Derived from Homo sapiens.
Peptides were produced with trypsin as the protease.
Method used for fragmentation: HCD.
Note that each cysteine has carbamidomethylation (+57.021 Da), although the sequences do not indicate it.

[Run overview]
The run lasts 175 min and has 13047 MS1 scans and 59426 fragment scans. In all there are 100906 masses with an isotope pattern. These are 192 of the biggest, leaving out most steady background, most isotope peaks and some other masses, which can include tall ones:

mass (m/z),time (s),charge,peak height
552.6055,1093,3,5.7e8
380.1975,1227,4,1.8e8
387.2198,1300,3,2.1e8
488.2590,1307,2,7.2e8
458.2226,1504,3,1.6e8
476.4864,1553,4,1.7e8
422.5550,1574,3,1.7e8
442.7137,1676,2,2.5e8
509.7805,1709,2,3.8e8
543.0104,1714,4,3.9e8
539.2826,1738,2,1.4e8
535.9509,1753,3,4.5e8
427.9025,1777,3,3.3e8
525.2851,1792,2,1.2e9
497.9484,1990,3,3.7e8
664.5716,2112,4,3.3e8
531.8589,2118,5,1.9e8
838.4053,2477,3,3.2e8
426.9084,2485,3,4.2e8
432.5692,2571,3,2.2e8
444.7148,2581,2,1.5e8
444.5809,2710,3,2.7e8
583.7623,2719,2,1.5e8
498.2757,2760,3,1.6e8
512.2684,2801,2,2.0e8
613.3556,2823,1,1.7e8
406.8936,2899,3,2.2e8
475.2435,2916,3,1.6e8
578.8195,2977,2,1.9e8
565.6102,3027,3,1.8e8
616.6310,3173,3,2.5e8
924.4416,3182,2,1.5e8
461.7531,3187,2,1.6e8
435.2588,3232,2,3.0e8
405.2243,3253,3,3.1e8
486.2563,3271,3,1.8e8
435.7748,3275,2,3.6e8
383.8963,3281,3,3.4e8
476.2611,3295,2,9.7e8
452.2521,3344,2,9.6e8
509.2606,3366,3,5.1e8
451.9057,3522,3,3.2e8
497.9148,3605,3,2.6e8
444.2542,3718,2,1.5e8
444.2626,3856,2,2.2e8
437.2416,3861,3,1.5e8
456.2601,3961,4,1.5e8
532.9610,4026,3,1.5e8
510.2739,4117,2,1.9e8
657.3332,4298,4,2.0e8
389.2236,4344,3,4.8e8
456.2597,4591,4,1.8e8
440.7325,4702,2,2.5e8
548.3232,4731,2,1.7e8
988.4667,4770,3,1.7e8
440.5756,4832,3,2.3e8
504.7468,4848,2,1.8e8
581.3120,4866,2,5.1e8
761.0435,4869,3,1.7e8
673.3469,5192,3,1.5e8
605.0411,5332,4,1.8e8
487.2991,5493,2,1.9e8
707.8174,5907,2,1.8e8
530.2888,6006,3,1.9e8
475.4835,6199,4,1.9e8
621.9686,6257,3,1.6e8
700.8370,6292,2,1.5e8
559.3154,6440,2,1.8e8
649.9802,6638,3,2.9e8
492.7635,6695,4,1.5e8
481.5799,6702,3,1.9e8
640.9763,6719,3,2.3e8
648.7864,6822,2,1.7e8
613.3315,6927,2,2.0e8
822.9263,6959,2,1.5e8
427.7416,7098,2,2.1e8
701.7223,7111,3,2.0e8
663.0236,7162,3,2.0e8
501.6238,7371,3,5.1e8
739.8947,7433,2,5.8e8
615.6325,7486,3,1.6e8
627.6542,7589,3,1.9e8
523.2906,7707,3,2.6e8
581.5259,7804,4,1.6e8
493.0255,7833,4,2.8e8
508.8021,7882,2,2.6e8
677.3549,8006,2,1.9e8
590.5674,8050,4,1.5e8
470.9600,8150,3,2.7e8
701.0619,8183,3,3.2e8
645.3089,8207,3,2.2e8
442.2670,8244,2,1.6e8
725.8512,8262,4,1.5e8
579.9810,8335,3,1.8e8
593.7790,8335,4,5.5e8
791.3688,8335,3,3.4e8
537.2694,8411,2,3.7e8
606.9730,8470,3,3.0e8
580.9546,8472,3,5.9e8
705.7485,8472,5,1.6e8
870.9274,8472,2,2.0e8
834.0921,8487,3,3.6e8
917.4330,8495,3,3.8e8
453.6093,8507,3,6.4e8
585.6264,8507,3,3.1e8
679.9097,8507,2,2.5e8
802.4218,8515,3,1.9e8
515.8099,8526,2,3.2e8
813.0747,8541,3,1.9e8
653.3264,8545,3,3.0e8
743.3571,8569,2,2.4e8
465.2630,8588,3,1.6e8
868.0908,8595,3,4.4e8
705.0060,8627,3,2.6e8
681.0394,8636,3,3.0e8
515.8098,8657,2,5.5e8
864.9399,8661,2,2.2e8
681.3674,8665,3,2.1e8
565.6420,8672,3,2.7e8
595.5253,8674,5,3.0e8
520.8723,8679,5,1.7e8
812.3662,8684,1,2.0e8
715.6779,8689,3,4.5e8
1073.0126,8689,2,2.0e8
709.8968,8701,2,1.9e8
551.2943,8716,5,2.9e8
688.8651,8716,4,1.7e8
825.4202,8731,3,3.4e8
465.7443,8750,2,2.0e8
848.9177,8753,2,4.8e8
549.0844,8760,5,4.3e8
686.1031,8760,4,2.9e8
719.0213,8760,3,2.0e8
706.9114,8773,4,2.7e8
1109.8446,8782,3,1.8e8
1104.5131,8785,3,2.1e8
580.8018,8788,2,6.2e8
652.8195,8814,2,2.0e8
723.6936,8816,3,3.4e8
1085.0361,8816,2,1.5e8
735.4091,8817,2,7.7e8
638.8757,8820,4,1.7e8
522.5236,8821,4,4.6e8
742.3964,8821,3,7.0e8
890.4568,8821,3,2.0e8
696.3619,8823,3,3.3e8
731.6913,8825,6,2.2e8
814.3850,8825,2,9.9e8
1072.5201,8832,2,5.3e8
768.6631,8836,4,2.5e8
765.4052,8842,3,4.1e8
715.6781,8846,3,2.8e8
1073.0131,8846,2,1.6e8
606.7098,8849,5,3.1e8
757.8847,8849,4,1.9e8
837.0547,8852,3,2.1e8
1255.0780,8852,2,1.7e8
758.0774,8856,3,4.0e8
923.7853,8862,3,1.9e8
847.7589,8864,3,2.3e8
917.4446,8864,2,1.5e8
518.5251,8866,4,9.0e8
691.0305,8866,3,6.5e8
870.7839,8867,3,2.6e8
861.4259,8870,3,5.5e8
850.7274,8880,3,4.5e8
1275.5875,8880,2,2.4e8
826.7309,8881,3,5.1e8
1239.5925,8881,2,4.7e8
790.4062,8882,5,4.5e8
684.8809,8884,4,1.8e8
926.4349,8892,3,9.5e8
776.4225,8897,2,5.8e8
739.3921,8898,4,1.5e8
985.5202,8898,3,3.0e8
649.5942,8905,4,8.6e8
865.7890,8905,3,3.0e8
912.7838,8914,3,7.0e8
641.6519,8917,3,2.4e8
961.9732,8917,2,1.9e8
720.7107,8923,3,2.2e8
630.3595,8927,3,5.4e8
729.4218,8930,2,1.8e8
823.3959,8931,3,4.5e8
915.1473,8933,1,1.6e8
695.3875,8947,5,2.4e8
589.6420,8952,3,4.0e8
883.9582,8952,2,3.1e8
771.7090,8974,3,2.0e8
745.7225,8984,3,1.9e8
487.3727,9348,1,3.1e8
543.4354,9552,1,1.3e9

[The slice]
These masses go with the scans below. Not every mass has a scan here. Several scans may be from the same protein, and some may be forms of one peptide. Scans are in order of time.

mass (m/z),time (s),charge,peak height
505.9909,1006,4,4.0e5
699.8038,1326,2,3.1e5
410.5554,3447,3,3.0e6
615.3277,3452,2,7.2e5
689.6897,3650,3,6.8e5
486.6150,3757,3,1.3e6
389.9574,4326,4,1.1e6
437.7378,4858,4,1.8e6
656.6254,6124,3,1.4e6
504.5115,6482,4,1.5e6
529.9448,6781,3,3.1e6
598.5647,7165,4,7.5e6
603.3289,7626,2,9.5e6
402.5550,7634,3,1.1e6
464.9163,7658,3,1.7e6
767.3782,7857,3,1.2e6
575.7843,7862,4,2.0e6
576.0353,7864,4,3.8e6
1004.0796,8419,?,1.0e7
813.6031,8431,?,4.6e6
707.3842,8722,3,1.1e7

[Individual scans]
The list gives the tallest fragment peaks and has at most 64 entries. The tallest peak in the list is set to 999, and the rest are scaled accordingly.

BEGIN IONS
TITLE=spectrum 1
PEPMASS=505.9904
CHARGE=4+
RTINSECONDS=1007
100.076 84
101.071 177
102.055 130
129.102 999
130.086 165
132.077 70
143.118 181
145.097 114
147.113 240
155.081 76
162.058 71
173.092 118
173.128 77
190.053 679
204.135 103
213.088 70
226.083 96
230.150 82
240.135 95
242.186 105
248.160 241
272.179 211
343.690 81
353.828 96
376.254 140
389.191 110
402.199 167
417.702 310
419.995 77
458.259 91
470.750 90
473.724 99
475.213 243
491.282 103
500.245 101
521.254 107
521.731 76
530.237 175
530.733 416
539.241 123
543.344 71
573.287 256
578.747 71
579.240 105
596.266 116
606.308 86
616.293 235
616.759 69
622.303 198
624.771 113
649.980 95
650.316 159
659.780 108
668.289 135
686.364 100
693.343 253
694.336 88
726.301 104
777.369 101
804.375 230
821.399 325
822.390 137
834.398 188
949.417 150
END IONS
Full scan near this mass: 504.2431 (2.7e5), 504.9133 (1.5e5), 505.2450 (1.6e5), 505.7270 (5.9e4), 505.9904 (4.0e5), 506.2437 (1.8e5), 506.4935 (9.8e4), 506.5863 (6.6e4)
Matched peaks:
y1 +K	147.113
y2 +T	248.160
y3 +K	376.254
y4 +D	491.282
y5 +D	606.308
y7 +GN	777.369
y7^2+	389.191
y8 +G	834.398
y8^2+	417.702
y9 +N(deam)	949.417
y9^2+	475.213
y10^2+ +Q	539.241
y11^2+ +N	596.266
y12^2+ +G	624.771
y13^2+ +S	668.289
b2 +LK	242.186
b4 +ES	458.259
b6 +LD	686.364
b6^2+	343.690
y1-18	129.102
y1-17	130.086
y2-18	230.150
y10-18^2+	530.237
y10-17^2+	530.733
y13-17^2+	659.780
immonium Q	101.071
immonium E	102.055
Best match: LKESLDSGNQN(deam)GGNDDKTK
Confidence in the match: confident, 99%
Source protein: Ferry endosomal RAB5 effector complex subunit 3 (FERRY3, Q9NQ89)

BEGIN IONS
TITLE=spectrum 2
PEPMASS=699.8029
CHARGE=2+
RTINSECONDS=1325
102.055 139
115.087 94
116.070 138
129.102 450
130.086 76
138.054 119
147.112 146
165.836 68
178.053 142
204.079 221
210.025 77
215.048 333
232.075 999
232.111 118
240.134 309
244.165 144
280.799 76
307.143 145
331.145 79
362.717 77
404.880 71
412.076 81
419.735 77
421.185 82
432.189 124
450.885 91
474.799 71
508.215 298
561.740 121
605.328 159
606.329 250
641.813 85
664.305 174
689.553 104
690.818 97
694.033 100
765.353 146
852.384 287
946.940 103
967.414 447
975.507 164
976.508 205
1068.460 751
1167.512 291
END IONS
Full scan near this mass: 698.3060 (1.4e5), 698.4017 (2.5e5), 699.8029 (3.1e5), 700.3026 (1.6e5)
Matched peaks:
y1 +K	147.112
y2 +C	307.143
y3 +N	421.185
y4 +S	508.215
y6 +GV	664.305
y7 +T	765.353
y8 +S	852.384
y9 +D	967.414
y10 +T	1068.460
y11 +V	1167.512
b2 +AC	232.075
b3 +V	331.145
b4 +T	432.189
y1-18	129.102
y1-17	130.086
a2	204.079
Best match: ACVTDSTGVSNCK
Confidence in the match: confident, 99%
Source protein: Claudin-10 (CLDN10, P78369)

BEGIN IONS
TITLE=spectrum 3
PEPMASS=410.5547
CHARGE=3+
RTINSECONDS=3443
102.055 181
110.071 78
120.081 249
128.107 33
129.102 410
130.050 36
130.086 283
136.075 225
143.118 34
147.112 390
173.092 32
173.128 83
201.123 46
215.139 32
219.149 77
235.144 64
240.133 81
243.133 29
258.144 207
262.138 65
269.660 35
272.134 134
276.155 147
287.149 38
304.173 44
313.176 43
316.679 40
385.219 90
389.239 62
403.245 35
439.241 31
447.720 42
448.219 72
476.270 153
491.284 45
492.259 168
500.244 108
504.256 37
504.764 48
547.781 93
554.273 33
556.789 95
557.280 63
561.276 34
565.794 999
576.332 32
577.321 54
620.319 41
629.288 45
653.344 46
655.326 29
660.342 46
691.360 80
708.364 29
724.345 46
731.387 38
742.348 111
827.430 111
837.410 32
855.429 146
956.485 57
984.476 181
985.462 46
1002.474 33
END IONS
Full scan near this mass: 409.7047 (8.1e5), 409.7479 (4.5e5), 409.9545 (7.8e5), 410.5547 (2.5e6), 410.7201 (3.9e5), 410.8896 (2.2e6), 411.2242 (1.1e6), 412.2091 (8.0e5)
Matched peaks:
y1 +K	147.112
y2 +E	276.155
y3 +L	389.239
y4 +S	476.270
y5 +T	577.321
y8^2+ +RYS	492.259
y9^2+ +F	565.794
b3 +VFR	403.245
b5 +YS	653.344
y1-18	129.102
y1-17	130.086
y2-18	258.144
y9-18^2+	556.789
y9-17^2+	557.280
a2	219.149
internal SL-28	173.128
internal SL	201.123
internal LE-28	215.139
internal LE	243.133
internal FRYS	554.273
immonium E	102.055
immonium F	120.081
immonium Y	136.075
Best match: VFRYSTSLEK
Confidence in the match: confident, 99%
Source protein: Spliceosome associated factor 3, U4/U6 recycling protein (SART3, Q15020)

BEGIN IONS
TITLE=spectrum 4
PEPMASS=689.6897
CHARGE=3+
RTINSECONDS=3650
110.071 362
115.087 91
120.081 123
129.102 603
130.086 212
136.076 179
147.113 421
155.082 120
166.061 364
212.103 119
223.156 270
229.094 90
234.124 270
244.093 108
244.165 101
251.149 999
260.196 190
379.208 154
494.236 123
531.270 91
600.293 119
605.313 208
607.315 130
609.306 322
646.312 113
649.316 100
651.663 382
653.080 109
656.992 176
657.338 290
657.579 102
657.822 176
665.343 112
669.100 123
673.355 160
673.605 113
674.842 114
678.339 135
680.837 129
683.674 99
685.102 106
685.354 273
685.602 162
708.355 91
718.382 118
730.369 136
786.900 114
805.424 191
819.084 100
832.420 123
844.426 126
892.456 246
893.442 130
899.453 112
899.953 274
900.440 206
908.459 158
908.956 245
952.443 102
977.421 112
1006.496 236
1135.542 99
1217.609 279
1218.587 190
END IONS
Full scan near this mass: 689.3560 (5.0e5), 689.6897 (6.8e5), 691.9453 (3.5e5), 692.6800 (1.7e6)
Matched peaks:
y1 +K	147.113
y2 +I	260.196
y5 +SEE	605.313
y7 +SL	805.424
y8 +S	892.456
y9 +N	1006.496
y11 +PN	1217.609
y11^2+	609.306
y13^2+ +KN	730.369
y14^2+ +L	786.900
y15^2+ +D	844.426
y16^2+ +Q	908.459
y17^3+ +H	651.663
b2 +LH	251.149
b3 +Q	379.208
b4 +D	494.236
b5 +L	607.315
b12^2+	674.842
y1-18	129.102
y1-17	130.086
y11-18^2+	600.293
y12-17^2+	657.822
y16-18^2+	899.453
y16-17^2+	899.953
b6-17	718.382
b7-17	832.420
a2	223.156
parent-17^3+	683.674
internal NP	212.103
internal NN	229.094
internal QD	244.093
immonium H	110.071
y16^2+ M+1	908.956
Best match: LHQDLKNPNNSSLSEEIK picked at isotope +1
Confidence in the match: confident, 99%
Source protein: Ferry endosomal RAB5 effector complex subunit 3 (FERRY3, Q9NQ89)

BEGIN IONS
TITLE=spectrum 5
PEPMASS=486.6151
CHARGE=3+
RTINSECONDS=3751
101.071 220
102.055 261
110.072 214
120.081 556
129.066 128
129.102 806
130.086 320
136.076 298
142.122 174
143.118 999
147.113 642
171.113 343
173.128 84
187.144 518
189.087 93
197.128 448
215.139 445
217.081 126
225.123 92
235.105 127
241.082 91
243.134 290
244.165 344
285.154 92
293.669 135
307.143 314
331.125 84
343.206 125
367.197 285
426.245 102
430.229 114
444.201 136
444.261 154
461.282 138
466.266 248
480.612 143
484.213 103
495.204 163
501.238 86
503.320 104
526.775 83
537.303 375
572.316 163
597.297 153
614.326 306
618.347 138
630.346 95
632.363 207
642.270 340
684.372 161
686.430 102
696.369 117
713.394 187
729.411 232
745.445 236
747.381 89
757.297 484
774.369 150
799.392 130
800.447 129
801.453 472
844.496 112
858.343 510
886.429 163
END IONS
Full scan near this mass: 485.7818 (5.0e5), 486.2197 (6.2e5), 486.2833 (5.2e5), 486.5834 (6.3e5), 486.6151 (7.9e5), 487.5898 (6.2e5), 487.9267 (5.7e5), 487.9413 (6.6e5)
Matched peaks:
y1 +K	147.113
y4 +DLK	503.320
y5 +E	632.363
y6 +L	745.445
b4	501.238
b5 +I	614.326
b6 +V	713.394
y1-18	129.102
y1-17	130.086
b4-17	484.213
b5-17	597.297
b6-17	696.369
b9-18^2+	526.775
a1	101.071
parent-18^3+	480.612
immonium E	102.055
Best match: QSREIVLEDLKK
Confidence in the match: confident, 99%
Source protein: RB1-inducible coiled-coil protein 1 (RB1CC1, Q8TDY2)

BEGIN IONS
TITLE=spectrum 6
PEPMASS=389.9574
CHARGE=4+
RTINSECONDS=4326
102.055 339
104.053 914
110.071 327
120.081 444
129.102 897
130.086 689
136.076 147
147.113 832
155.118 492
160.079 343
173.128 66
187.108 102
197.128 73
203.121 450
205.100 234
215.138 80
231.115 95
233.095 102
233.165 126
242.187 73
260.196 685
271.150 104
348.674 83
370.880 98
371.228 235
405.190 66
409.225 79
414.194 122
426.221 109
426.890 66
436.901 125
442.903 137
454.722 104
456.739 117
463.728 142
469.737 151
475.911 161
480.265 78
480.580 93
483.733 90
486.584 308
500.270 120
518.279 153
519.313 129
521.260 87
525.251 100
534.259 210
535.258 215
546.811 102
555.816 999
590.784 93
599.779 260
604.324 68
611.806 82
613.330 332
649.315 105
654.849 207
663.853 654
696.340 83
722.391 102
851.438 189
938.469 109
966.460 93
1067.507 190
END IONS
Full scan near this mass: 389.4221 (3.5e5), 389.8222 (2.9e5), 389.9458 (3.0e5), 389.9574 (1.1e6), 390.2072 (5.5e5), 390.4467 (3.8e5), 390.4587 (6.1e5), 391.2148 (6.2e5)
Matched peaks:
y1 +K	147.113
y2 +L	260.196
y4 +EE	518.279
y9^2+	555.816
y9^3+	370.880
y10^2+ +D	613.330
y10^3+	409.225
y11^2+ +T	663.853
y11^3+	442.903
y12^3+ +M	486.584
b2 +VM	231.115
b8^2+	463.728
b11^2+ +LEE	649.315
y1-18	129.102
y1-17	130.086
y2-18	242.187
y3-18	371.228
y4-18	500.270
y9-18^2+	546.811
y10-18^2+	604.324
y11-18^2+	654.849
b8-18^2+	454.722
a2	203.121
internal VS	187.108
internal MT-28	205.100
internal MT	233.095
internal HRVS	480.265
immonium E	102.055
immonium M	104.053
immonium H	110.071
Best match: VMTDHRVSLEELK
Confidence in the match: confident, 99%
Source protein: RB1-inducible coiled-coil protein 1 (RB1CC1, Q8TDY2)

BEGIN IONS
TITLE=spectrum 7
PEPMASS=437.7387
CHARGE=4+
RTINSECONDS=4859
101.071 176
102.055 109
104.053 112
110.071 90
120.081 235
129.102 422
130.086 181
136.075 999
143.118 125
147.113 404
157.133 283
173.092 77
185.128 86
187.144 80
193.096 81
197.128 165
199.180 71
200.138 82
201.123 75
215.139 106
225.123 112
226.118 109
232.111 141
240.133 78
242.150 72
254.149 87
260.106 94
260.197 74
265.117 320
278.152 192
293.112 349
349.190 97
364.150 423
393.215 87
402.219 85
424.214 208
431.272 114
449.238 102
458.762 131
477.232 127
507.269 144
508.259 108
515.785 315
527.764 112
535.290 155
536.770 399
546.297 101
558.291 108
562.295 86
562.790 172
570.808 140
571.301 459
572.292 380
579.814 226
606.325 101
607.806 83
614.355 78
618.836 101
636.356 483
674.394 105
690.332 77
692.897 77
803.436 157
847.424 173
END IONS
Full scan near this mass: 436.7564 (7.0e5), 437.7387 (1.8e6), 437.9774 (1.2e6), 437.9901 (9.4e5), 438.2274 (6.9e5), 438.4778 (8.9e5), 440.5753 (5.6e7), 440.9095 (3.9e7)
Matched peaks:
y1 +K	147.113
y3 +RQ	431.272
y4 +D	546.297
y5 +K	674.394
y6 +E	803.436
y6^2+	402.219
y7^2+ +L	458.762
y8^2+ +N	515.785
y9^2+ +Q	579.814
y10^2+ +I	636.356
y11^2+ +I	692.897
b2 +YE	293.112
b3 +A	364.150
b4 +I	477.232
y1-18	129.102
y1-17	130.086
y6-18^2+	393.215
y8-17^2+	507.269
y9-18^2+	570.808
y9-17^2+	571.301
a2	265.117
a4	449.238
internal AI-28	157.133
internal AI	185.128
internal IQ	242.150
immonium Q	101.071
immonium E	102.055
immonium Y	136.075
Best match: YEAIIQNLEKDRQK
Confidence in the match: confident, 99%
Source protein: RB1-inducible coiled-coil protein 1 (RB1CC1, Q8TDY2)
Further peaks fit a co-eluting peptide: CVVHIHTPAGAAVSAMK, 4+, precursor 437.98. Ions: b2 260.106, y2 278.152, y3 349.190, y5 535.290, y6 606.325, b7 847.424

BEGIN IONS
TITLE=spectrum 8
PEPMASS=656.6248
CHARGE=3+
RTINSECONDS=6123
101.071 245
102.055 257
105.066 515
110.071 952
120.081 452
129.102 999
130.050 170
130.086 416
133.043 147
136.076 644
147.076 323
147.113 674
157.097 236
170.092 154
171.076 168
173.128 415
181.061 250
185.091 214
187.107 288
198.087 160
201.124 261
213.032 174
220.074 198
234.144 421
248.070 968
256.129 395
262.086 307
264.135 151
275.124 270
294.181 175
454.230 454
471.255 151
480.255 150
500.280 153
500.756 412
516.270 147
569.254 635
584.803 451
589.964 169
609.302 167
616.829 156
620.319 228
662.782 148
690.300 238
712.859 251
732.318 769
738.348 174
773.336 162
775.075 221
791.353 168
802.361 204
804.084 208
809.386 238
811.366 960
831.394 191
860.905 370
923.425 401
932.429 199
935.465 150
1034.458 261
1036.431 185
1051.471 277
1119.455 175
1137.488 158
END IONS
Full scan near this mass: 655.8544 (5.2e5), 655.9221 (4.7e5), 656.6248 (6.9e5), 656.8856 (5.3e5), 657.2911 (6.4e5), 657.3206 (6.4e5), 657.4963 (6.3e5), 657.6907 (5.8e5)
Matched peaks:
y1 +K	147.113
y2 +S	234.144
y4 +GY	454.230
y5 +D	569.254
y6 +Y	732.318
y7 +V	831.394
y8 +T	932.429
y13^2+	811.366
y14^2+ +V	860.905
b2 +SC	248.070
b8	1036.431
b9 +T	1137.488
y1-18	129.102
y1-17	130.086
y13-18^2+	802.361
b9-18	1119.455
a2	220.074
internal PRCFE	690.300
internal PRCFET	791.353
immonium E	102.055
immonium F	120.081
immonium C(cam)	133.043
immonium Y	136.076
Best match: SCVPRCFETVYDGYSK
Confidence in the match: confident, 99%
Source protein: Ly-6/neurotoxin-like protein 1 (LYNX1, P0DP58)

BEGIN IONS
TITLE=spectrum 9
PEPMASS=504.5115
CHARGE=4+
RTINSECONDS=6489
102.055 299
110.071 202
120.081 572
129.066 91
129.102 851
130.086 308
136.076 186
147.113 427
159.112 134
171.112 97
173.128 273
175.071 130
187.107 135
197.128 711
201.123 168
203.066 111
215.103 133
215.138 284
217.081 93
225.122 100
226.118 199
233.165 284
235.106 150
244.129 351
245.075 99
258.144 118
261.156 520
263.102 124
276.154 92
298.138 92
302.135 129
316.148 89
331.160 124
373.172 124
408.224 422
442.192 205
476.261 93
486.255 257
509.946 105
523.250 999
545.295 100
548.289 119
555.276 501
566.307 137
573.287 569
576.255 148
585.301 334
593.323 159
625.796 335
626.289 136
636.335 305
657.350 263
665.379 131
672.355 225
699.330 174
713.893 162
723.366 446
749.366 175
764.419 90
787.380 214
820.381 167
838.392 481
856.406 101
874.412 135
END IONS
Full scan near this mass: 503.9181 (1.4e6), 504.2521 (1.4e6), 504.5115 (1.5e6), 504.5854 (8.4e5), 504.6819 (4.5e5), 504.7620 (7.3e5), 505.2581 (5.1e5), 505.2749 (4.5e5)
Matched peaks:
y1 +K	147.113
y2 +E	276.154
y9^2+	593.323
y10^2+ +Q	657.350
y11^2+ +L	713.893
y11^3+	476.261
y12^2+ +T	764.419
y12^3+	509.946
y13^3+ +D	548.289
y1-18	129.102
y1-17	130.086
y2-18	258.144
b2-18	225.122
b12-17^2+	723.366
a1	102.055
a2	215.138
immonium H	110.071
immonium F	120.081
Best match: ELEDTLQVRHIQEFEK picked at isotope +1
Confidence in the match: probable, 90%
Source protein: RB1-inducible coiled-coil protein 1 (RB1CC1, Q8TDY2)

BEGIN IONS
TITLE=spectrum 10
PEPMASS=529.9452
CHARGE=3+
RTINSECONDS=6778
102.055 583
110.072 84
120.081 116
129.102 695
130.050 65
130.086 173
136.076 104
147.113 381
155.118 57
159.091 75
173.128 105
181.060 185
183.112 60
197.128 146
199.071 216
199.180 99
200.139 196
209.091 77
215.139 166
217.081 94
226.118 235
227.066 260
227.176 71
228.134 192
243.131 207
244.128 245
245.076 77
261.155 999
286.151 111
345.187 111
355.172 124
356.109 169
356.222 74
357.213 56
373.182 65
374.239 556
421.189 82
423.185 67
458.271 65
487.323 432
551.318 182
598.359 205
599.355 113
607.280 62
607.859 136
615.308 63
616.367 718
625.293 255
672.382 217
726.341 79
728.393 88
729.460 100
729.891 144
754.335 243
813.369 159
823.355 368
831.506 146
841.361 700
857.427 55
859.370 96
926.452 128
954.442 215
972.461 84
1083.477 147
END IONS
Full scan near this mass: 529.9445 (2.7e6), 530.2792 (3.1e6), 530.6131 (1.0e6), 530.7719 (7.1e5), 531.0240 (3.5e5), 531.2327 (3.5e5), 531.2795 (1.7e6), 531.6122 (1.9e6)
Matched peaks:
y1 +K	147.113
y2 +N	261.155
y3 +I	374.239
y4 +I	487.323
y5 +E	616.367
y9^2+	551.318
y10^2+ +L	607.859
y11^2+ +E	672.382
y12^2+ +D	729.891
b2 +ED	245.076
b7	859.370
b8 +I	972.461
y1-18	129.102
y1-17	130.086
y2-17	244.128
y3-17	357.213
y5-18	598.359
y6-18^2+	356.222
b2-18	227.066
b3-18	356.109
b5-18	625.293
b6-18	754.335
b7-18	841.361
b7-18^2+	421.189
a1	102.055
a2	217.081
internal II-28	199.180
internal IN-28	200.139
internal II	227.176
internal IN	228.134
internal RE	286.151
internal RES-18	355.172
internal RES	373.182
Best match: EDELRESIEIINK
Confidence in the match: confident, 99%
Source protein: Ornithine aminotransferase, mitochondrial (OAT, P04181)

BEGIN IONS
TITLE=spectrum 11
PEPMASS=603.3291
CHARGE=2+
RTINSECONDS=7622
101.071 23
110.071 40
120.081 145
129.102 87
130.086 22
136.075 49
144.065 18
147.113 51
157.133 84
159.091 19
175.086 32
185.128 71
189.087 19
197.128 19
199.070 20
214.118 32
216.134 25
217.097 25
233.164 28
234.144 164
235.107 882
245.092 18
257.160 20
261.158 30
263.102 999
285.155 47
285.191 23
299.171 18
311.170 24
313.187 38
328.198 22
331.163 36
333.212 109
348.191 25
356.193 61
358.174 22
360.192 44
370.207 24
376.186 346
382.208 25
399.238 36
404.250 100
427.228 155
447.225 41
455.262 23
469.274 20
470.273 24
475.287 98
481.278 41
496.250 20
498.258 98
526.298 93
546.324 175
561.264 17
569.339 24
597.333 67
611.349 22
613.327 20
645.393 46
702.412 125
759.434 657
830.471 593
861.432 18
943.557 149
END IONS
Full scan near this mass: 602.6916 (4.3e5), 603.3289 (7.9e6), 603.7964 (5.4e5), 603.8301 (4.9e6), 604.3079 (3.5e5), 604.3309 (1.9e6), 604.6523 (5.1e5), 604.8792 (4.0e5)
Matched peaks:
y1 +K	147.113
y2 +S	234.144
y3 +V	333.212
y4 +A	404.250
y5 +A	475.287
y6 +A	546.324
y7 +V	645.393
y8 +G	702.412
y9 +G	759.434
y10 +A	830.471
y11 +L	943.557
b2 +DF	263.102
b3 +L	376.186
b4 +A	447.225
b6 +GG	561.264
y1-18	129.102
y1-17	130.086
y2-18	216.134
b2-18	245.092
b3-18	358.174
a2	235.107
a3	348.191
internal LA-28	157.133
internal LA	185.128
internal GGV	214.118
internal FL-28	233.164
internal FL	261.158
internal AGGV	285.155
internal LAGG	299.171
internal VAAA	313.187
immonium F	120.081
Best match: DFLAGGVAAAVSK
Confidence in the match: confident, 99%
Source protein: ADP/ATP translocase 1 (SLC25A4, P12235)

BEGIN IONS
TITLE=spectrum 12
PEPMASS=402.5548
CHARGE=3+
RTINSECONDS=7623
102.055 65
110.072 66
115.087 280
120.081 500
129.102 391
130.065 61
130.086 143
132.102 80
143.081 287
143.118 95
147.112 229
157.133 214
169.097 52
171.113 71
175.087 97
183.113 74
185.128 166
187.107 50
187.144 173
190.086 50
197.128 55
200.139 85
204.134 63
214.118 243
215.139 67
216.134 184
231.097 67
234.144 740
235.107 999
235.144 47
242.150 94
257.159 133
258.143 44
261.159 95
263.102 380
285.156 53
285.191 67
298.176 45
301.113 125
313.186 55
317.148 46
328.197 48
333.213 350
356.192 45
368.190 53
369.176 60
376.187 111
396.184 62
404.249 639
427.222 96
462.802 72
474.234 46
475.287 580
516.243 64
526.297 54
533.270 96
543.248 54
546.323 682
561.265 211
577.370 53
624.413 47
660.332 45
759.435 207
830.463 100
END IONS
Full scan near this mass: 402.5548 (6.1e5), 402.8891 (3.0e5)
Same neutral mass as scan 11, in a different charge state and at about the same time. Recurring here: that scan's y1, y2, y3, y4, y5, y6, y9 and y10.
Matched peaks:
y1 +K	147.112
y2 +S	234.144
y3 +V	333.213
y4 +A	404.249
y5 +A	475.287
y6 +A	546.323
y9 +GGV	759.435
y10 +A	830.463
b2 +DF	263.102
b3 +L	376.187
b6 +AGG	561.265
b7 +V	660.332
y1-18	129.102
y1-17	130.086
y2-18	216.134
a2	235.107
a6	533.270
internal AA-28	115.087
internal AA	143.081
internal VA-28	143.118
internal LA-28	157.133
internal VS-18	169.097
internal VA	171.113
internal LA	185.128
internal VS	187.107
internal GGV	214.118
internal LAG	242.150
internal AVS	258.143
internal FL	261.159
internal AGGV	285.156
internal VAAA	313.186
immonium F	120.081
Best match: DFLAGGVAAAVSK
Confidence in the match: confident, 99%
Source protein: ADP/ATP translocase 1 (SLC25A4, P12235)

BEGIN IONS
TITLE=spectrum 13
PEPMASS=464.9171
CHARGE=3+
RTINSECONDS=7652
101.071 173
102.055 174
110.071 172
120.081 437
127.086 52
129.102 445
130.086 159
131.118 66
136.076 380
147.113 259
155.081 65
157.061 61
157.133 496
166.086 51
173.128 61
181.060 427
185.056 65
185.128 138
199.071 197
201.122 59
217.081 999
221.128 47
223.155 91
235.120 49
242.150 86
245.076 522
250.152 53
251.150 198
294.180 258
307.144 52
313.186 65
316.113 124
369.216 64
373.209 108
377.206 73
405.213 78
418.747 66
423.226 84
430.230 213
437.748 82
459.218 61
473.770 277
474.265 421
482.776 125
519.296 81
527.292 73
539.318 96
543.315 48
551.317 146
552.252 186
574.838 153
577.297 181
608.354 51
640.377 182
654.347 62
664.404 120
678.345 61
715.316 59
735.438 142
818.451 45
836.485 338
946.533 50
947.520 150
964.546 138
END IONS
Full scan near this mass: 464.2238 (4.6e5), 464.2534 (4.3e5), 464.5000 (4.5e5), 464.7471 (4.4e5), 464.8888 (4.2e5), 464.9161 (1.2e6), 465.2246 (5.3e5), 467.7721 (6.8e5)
Matched peaks:
y1 +K	147.113
y2 +F	294.180
y3 +E	423.226
y4 +K	551.317
y5 +L	664.404
y6 +A	735.438
y7 +T	836.485
y7^2+	418.747
y8 +Q	964.546
y8^2+	482.776
y9^2+ +I	539.318
y10^2+ +A	574.838
b2 +DE	245.076
b3 +A	316.113
y1-18	129.102
y1-17	130.086
y3-18	405.213
y8-18	946.533
y8-17	947.520
y8-18^2+	473.770
y8-17^2+	474.265
a2	217.081
internal AI-28	157.133
internal AI	185.128
internal IQ	242.150
internal AIQ	313.186
immonium Q	101.071
immonium E	102.055
immonium F	120.081
Best match: DEAIQTALKEFK
Confidence in the match: confident, 99%
Source protein: RB1-inducible coiled-coil protein 1 (RB1CC1, Q8TDY2)

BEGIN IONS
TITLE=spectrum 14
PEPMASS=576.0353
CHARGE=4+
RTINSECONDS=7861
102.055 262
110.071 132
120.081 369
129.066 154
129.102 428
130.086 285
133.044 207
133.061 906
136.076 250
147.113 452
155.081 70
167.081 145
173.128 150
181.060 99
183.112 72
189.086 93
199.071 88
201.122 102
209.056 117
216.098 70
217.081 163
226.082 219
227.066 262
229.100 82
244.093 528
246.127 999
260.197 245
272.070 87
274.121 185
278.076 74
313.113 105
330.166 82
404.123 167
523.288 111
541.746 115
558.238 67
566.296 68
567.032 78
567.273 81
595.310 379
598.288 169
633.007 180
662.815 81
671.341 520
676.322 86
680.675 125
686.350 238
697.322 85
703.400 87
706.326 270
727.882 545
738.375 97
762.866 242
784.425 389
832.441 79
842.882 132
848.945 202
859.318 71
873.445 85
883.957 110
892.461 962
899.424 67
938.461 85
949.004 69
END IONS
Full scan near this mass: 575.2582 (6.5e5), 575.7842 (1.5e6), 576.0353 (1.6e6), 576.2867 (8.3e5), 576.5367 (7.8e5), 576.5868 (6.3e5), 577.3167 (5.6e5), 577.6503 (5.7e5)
Matched peaks:
y1 +K	147.113
y2 +L	260.197
y6	703.400
y7 +E	832.441
y11^2+	671.341
y12^2+ +I	727.882
y13^2+ +L	784.425
y13^3+	523.288
y14^2+ +E	848.945
y14^3+	566.296
y15^2+ +S	892.461
y15^3+	595.310
y16^2+ +I	949.004
y16^3+	633.007
y17^3+ +C	686.350
b2 +DQ	244.093
b3 +C	404.123
y1-18	129.102
y1-17	130.086
b2-18	226.082
b2-17	227.066
a2	216.098
internal IS-28	173.128
internal IS-18	183.112
internal SE-28	189.086
internal SE-18	199.071
internal IS	201.122
internal SE	217.081
internal CI-28	246.127
internal CI	274.121
internal ISE	330.166
immonium E	102.055
immonium H	110.071
immonium C(cam)	133.044
Best match: DQCISELISRHEEESNILK picked at isotope +1
Confidence in the match: confident, 99%
Source protein: RB1-inducible coiled-coil protein 1 (RB1CC1, Q8TDY2)

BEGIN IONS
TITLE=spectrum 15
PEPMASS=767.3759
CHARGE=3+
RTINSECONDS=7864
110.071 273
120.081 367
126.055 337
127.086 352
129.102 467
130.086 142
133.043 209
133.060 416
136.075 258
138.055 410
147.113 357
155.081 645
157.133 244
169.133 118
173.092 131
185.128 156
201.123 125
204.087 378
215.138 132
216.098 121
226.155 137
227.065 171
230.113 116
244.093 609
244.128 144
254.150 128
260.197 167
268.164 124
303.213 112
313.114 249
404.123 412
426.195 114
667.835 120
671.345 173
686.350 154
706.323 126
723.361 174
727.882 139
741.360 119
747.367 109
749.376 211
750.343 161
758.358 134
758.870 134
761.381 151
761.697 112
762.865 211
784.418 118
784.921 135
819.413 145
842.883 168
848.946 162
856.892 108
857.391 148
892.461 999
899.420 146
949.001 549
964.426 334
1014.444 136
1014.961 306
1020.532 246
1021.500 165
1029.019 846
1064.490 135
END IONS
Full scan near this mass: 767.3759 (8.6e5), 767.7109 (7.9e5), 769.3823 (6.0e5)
Matched peaks:
y1 +K	147.113
y2 +L	260.197
y11^2+	671.345
y12^2+ +I	727.882
y13^2+ +L	784.418
y14^2+ +E	848.946
y15^2+ +S	892.461
y16^2+ +I	949.001
y17^2+ +C	1029.019
y17^3+	686.350
b2 +DQ	244.093
b3 +C	404.123
b16^2+	964.426
y1-18	129.102
y1-17	130.086
b2-17	227.065
a2	216.098
parent-17^3+	761.697
immonium H	110.071
immonium C(cam)	133.043
y13^2+ M+1	784.921
Best match: DQCISELISRHEEESNILK
Confidence in the match: confident, 99%
Source protein: RB1-inducible coiled-coil protein 1 (RB1CC1, Q8TDY2)

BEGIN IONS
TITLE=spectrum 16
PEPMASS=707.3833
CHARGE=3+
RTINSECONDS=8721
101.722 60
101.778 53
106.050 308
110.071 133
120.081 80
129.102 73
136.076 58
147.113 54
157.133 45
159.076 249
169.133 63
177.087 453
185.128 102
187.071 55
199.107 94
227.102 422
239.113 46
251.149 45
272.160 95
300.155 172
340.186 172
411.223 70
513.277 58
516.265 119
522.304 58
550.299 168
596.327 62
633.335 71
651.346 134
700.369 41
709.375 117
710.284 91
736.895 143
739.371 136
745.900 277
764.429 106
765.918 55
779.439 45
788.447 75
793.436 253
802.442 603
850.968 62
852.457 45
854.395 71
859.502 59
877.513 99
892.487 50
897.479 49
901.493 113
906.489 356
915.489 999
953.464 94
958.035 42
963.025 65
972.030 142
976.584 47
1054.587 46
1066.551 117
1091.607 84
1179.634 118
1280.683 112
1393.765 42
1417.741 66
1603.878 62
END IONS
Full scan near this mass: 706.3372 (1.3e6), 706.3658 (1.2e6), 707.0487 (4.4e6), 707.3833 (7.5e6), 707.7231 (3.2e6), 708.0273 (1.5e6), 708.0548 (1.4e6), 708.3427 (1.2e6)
Matched peaks:
y1 +S	106.050
y2 +A	177.087
y5 +PEI	516.265
b2 +EG	187.071
b3 +I	300.155
b5 +IH	550.299
b6 +T	651.346
b7 +L	764.429
b8 +I	877.513
b9 +V	976.584
b10 +D	1091.607
b13^2+ +NRE	745.900
b14 +I	1603.878
b14^2+	802.442
b15^2+ +P	850.968
b16^2+ +E	915.489
b17^2+ +I	972.030
y16-18^2+	901.493
y17-18^2+	958.035
b6-18	633.335
b8-18	859.502
b13-18^2+	736.895
b14-18^2+	793.436
b16-18^2+	906.489
b17-18^2+	963.025
a2	159.076
a3	272.160
a5	522.304
internal IA-28	157.133
internal IA	185.128
internal PE-28	199.107
internal PE	227.102
internal HT	239.113
internal IH	251.149
internal EIP	340.186
internal PEIA	411.223
internal NREI	513.277
immonium H	110.071
Best match: EGIIHTLIVDNREIPEIAS picked at isotope +1
Confidence in the match: confident, 99%
Source protein: Fas apoptotic inhibitory molecule 1 (FAIM, Q9NVQ4)

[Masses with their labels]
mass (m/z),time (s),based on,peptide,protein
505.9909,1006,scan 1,LKESLDSGNQN(deam)GGNDDKTK,FERRY3
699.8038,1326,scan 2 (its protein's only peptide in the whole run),ACVTDSTGVSNCK,CLDN10 (rests on one peptide)
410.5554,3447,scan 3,VFRYSTSLEK,SART3
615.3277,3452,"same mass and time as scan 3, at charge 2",VFRYSTSLEK,SART3
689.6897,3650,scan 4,LHQDLKNPNNSSLSEEIK picked at isotope +1,FERRY3
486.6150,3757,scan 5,QSREIVLEDLKK,RB1CC1
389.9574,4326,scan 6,VMTDHRVSLEELK,RB1CC1
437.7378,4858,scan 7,YEAIIQNLEKDRQK,RB1CC1
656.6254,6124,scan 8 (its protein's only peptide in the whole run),SCVPRCFETVYDGYSK,LYNX1 (rests on one peptide)
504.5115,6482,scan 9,ELEDTLQVRHIQEFEK picked at isotope +1,RB1CC1
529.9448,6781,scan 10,EDELRESIEIINK,OAT
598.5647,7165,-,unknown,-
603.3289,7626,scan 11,DFLAGGVAAAVSK,SLC25A4
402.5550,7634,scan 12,DFLAGGVAAAVSK,SLC25A4
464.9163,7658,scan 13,DEAIQTALKEFK,RB1CC1
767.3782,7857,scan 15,DQCISELISRHEEESNILK,RB1CC1
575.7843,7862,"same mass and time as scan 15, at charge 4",DQCISELISRHEEESNILK,RB1CC1
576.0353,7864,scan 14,DQCISELISRHEEESNILK picked at isotope +1,RB1CC1
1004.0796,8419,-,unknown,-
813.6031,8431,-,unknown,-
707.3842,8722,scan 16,EGIIHTLIVDNREIPEIAS picked at isotope +1,FAIM

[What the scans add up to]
- Scans 1 and 4: 2 peptides of Ferry endosomal RAB5 effector complex subunit 3 (FERRY3, Q9NQ89). These scans cover residues 230-247 and 383-401 of its 552 residues.
- Scans 5, 6, 7, 9, 13, 14 and 15: 6 peptides of RB1-inducible coiled-coil protein 1 (RB1CC1, Q8TDY2). These scans cover residues 953-964, 990-1018, 1134-1152, 1205-1218 and 1239-1250 of its 1594 residues.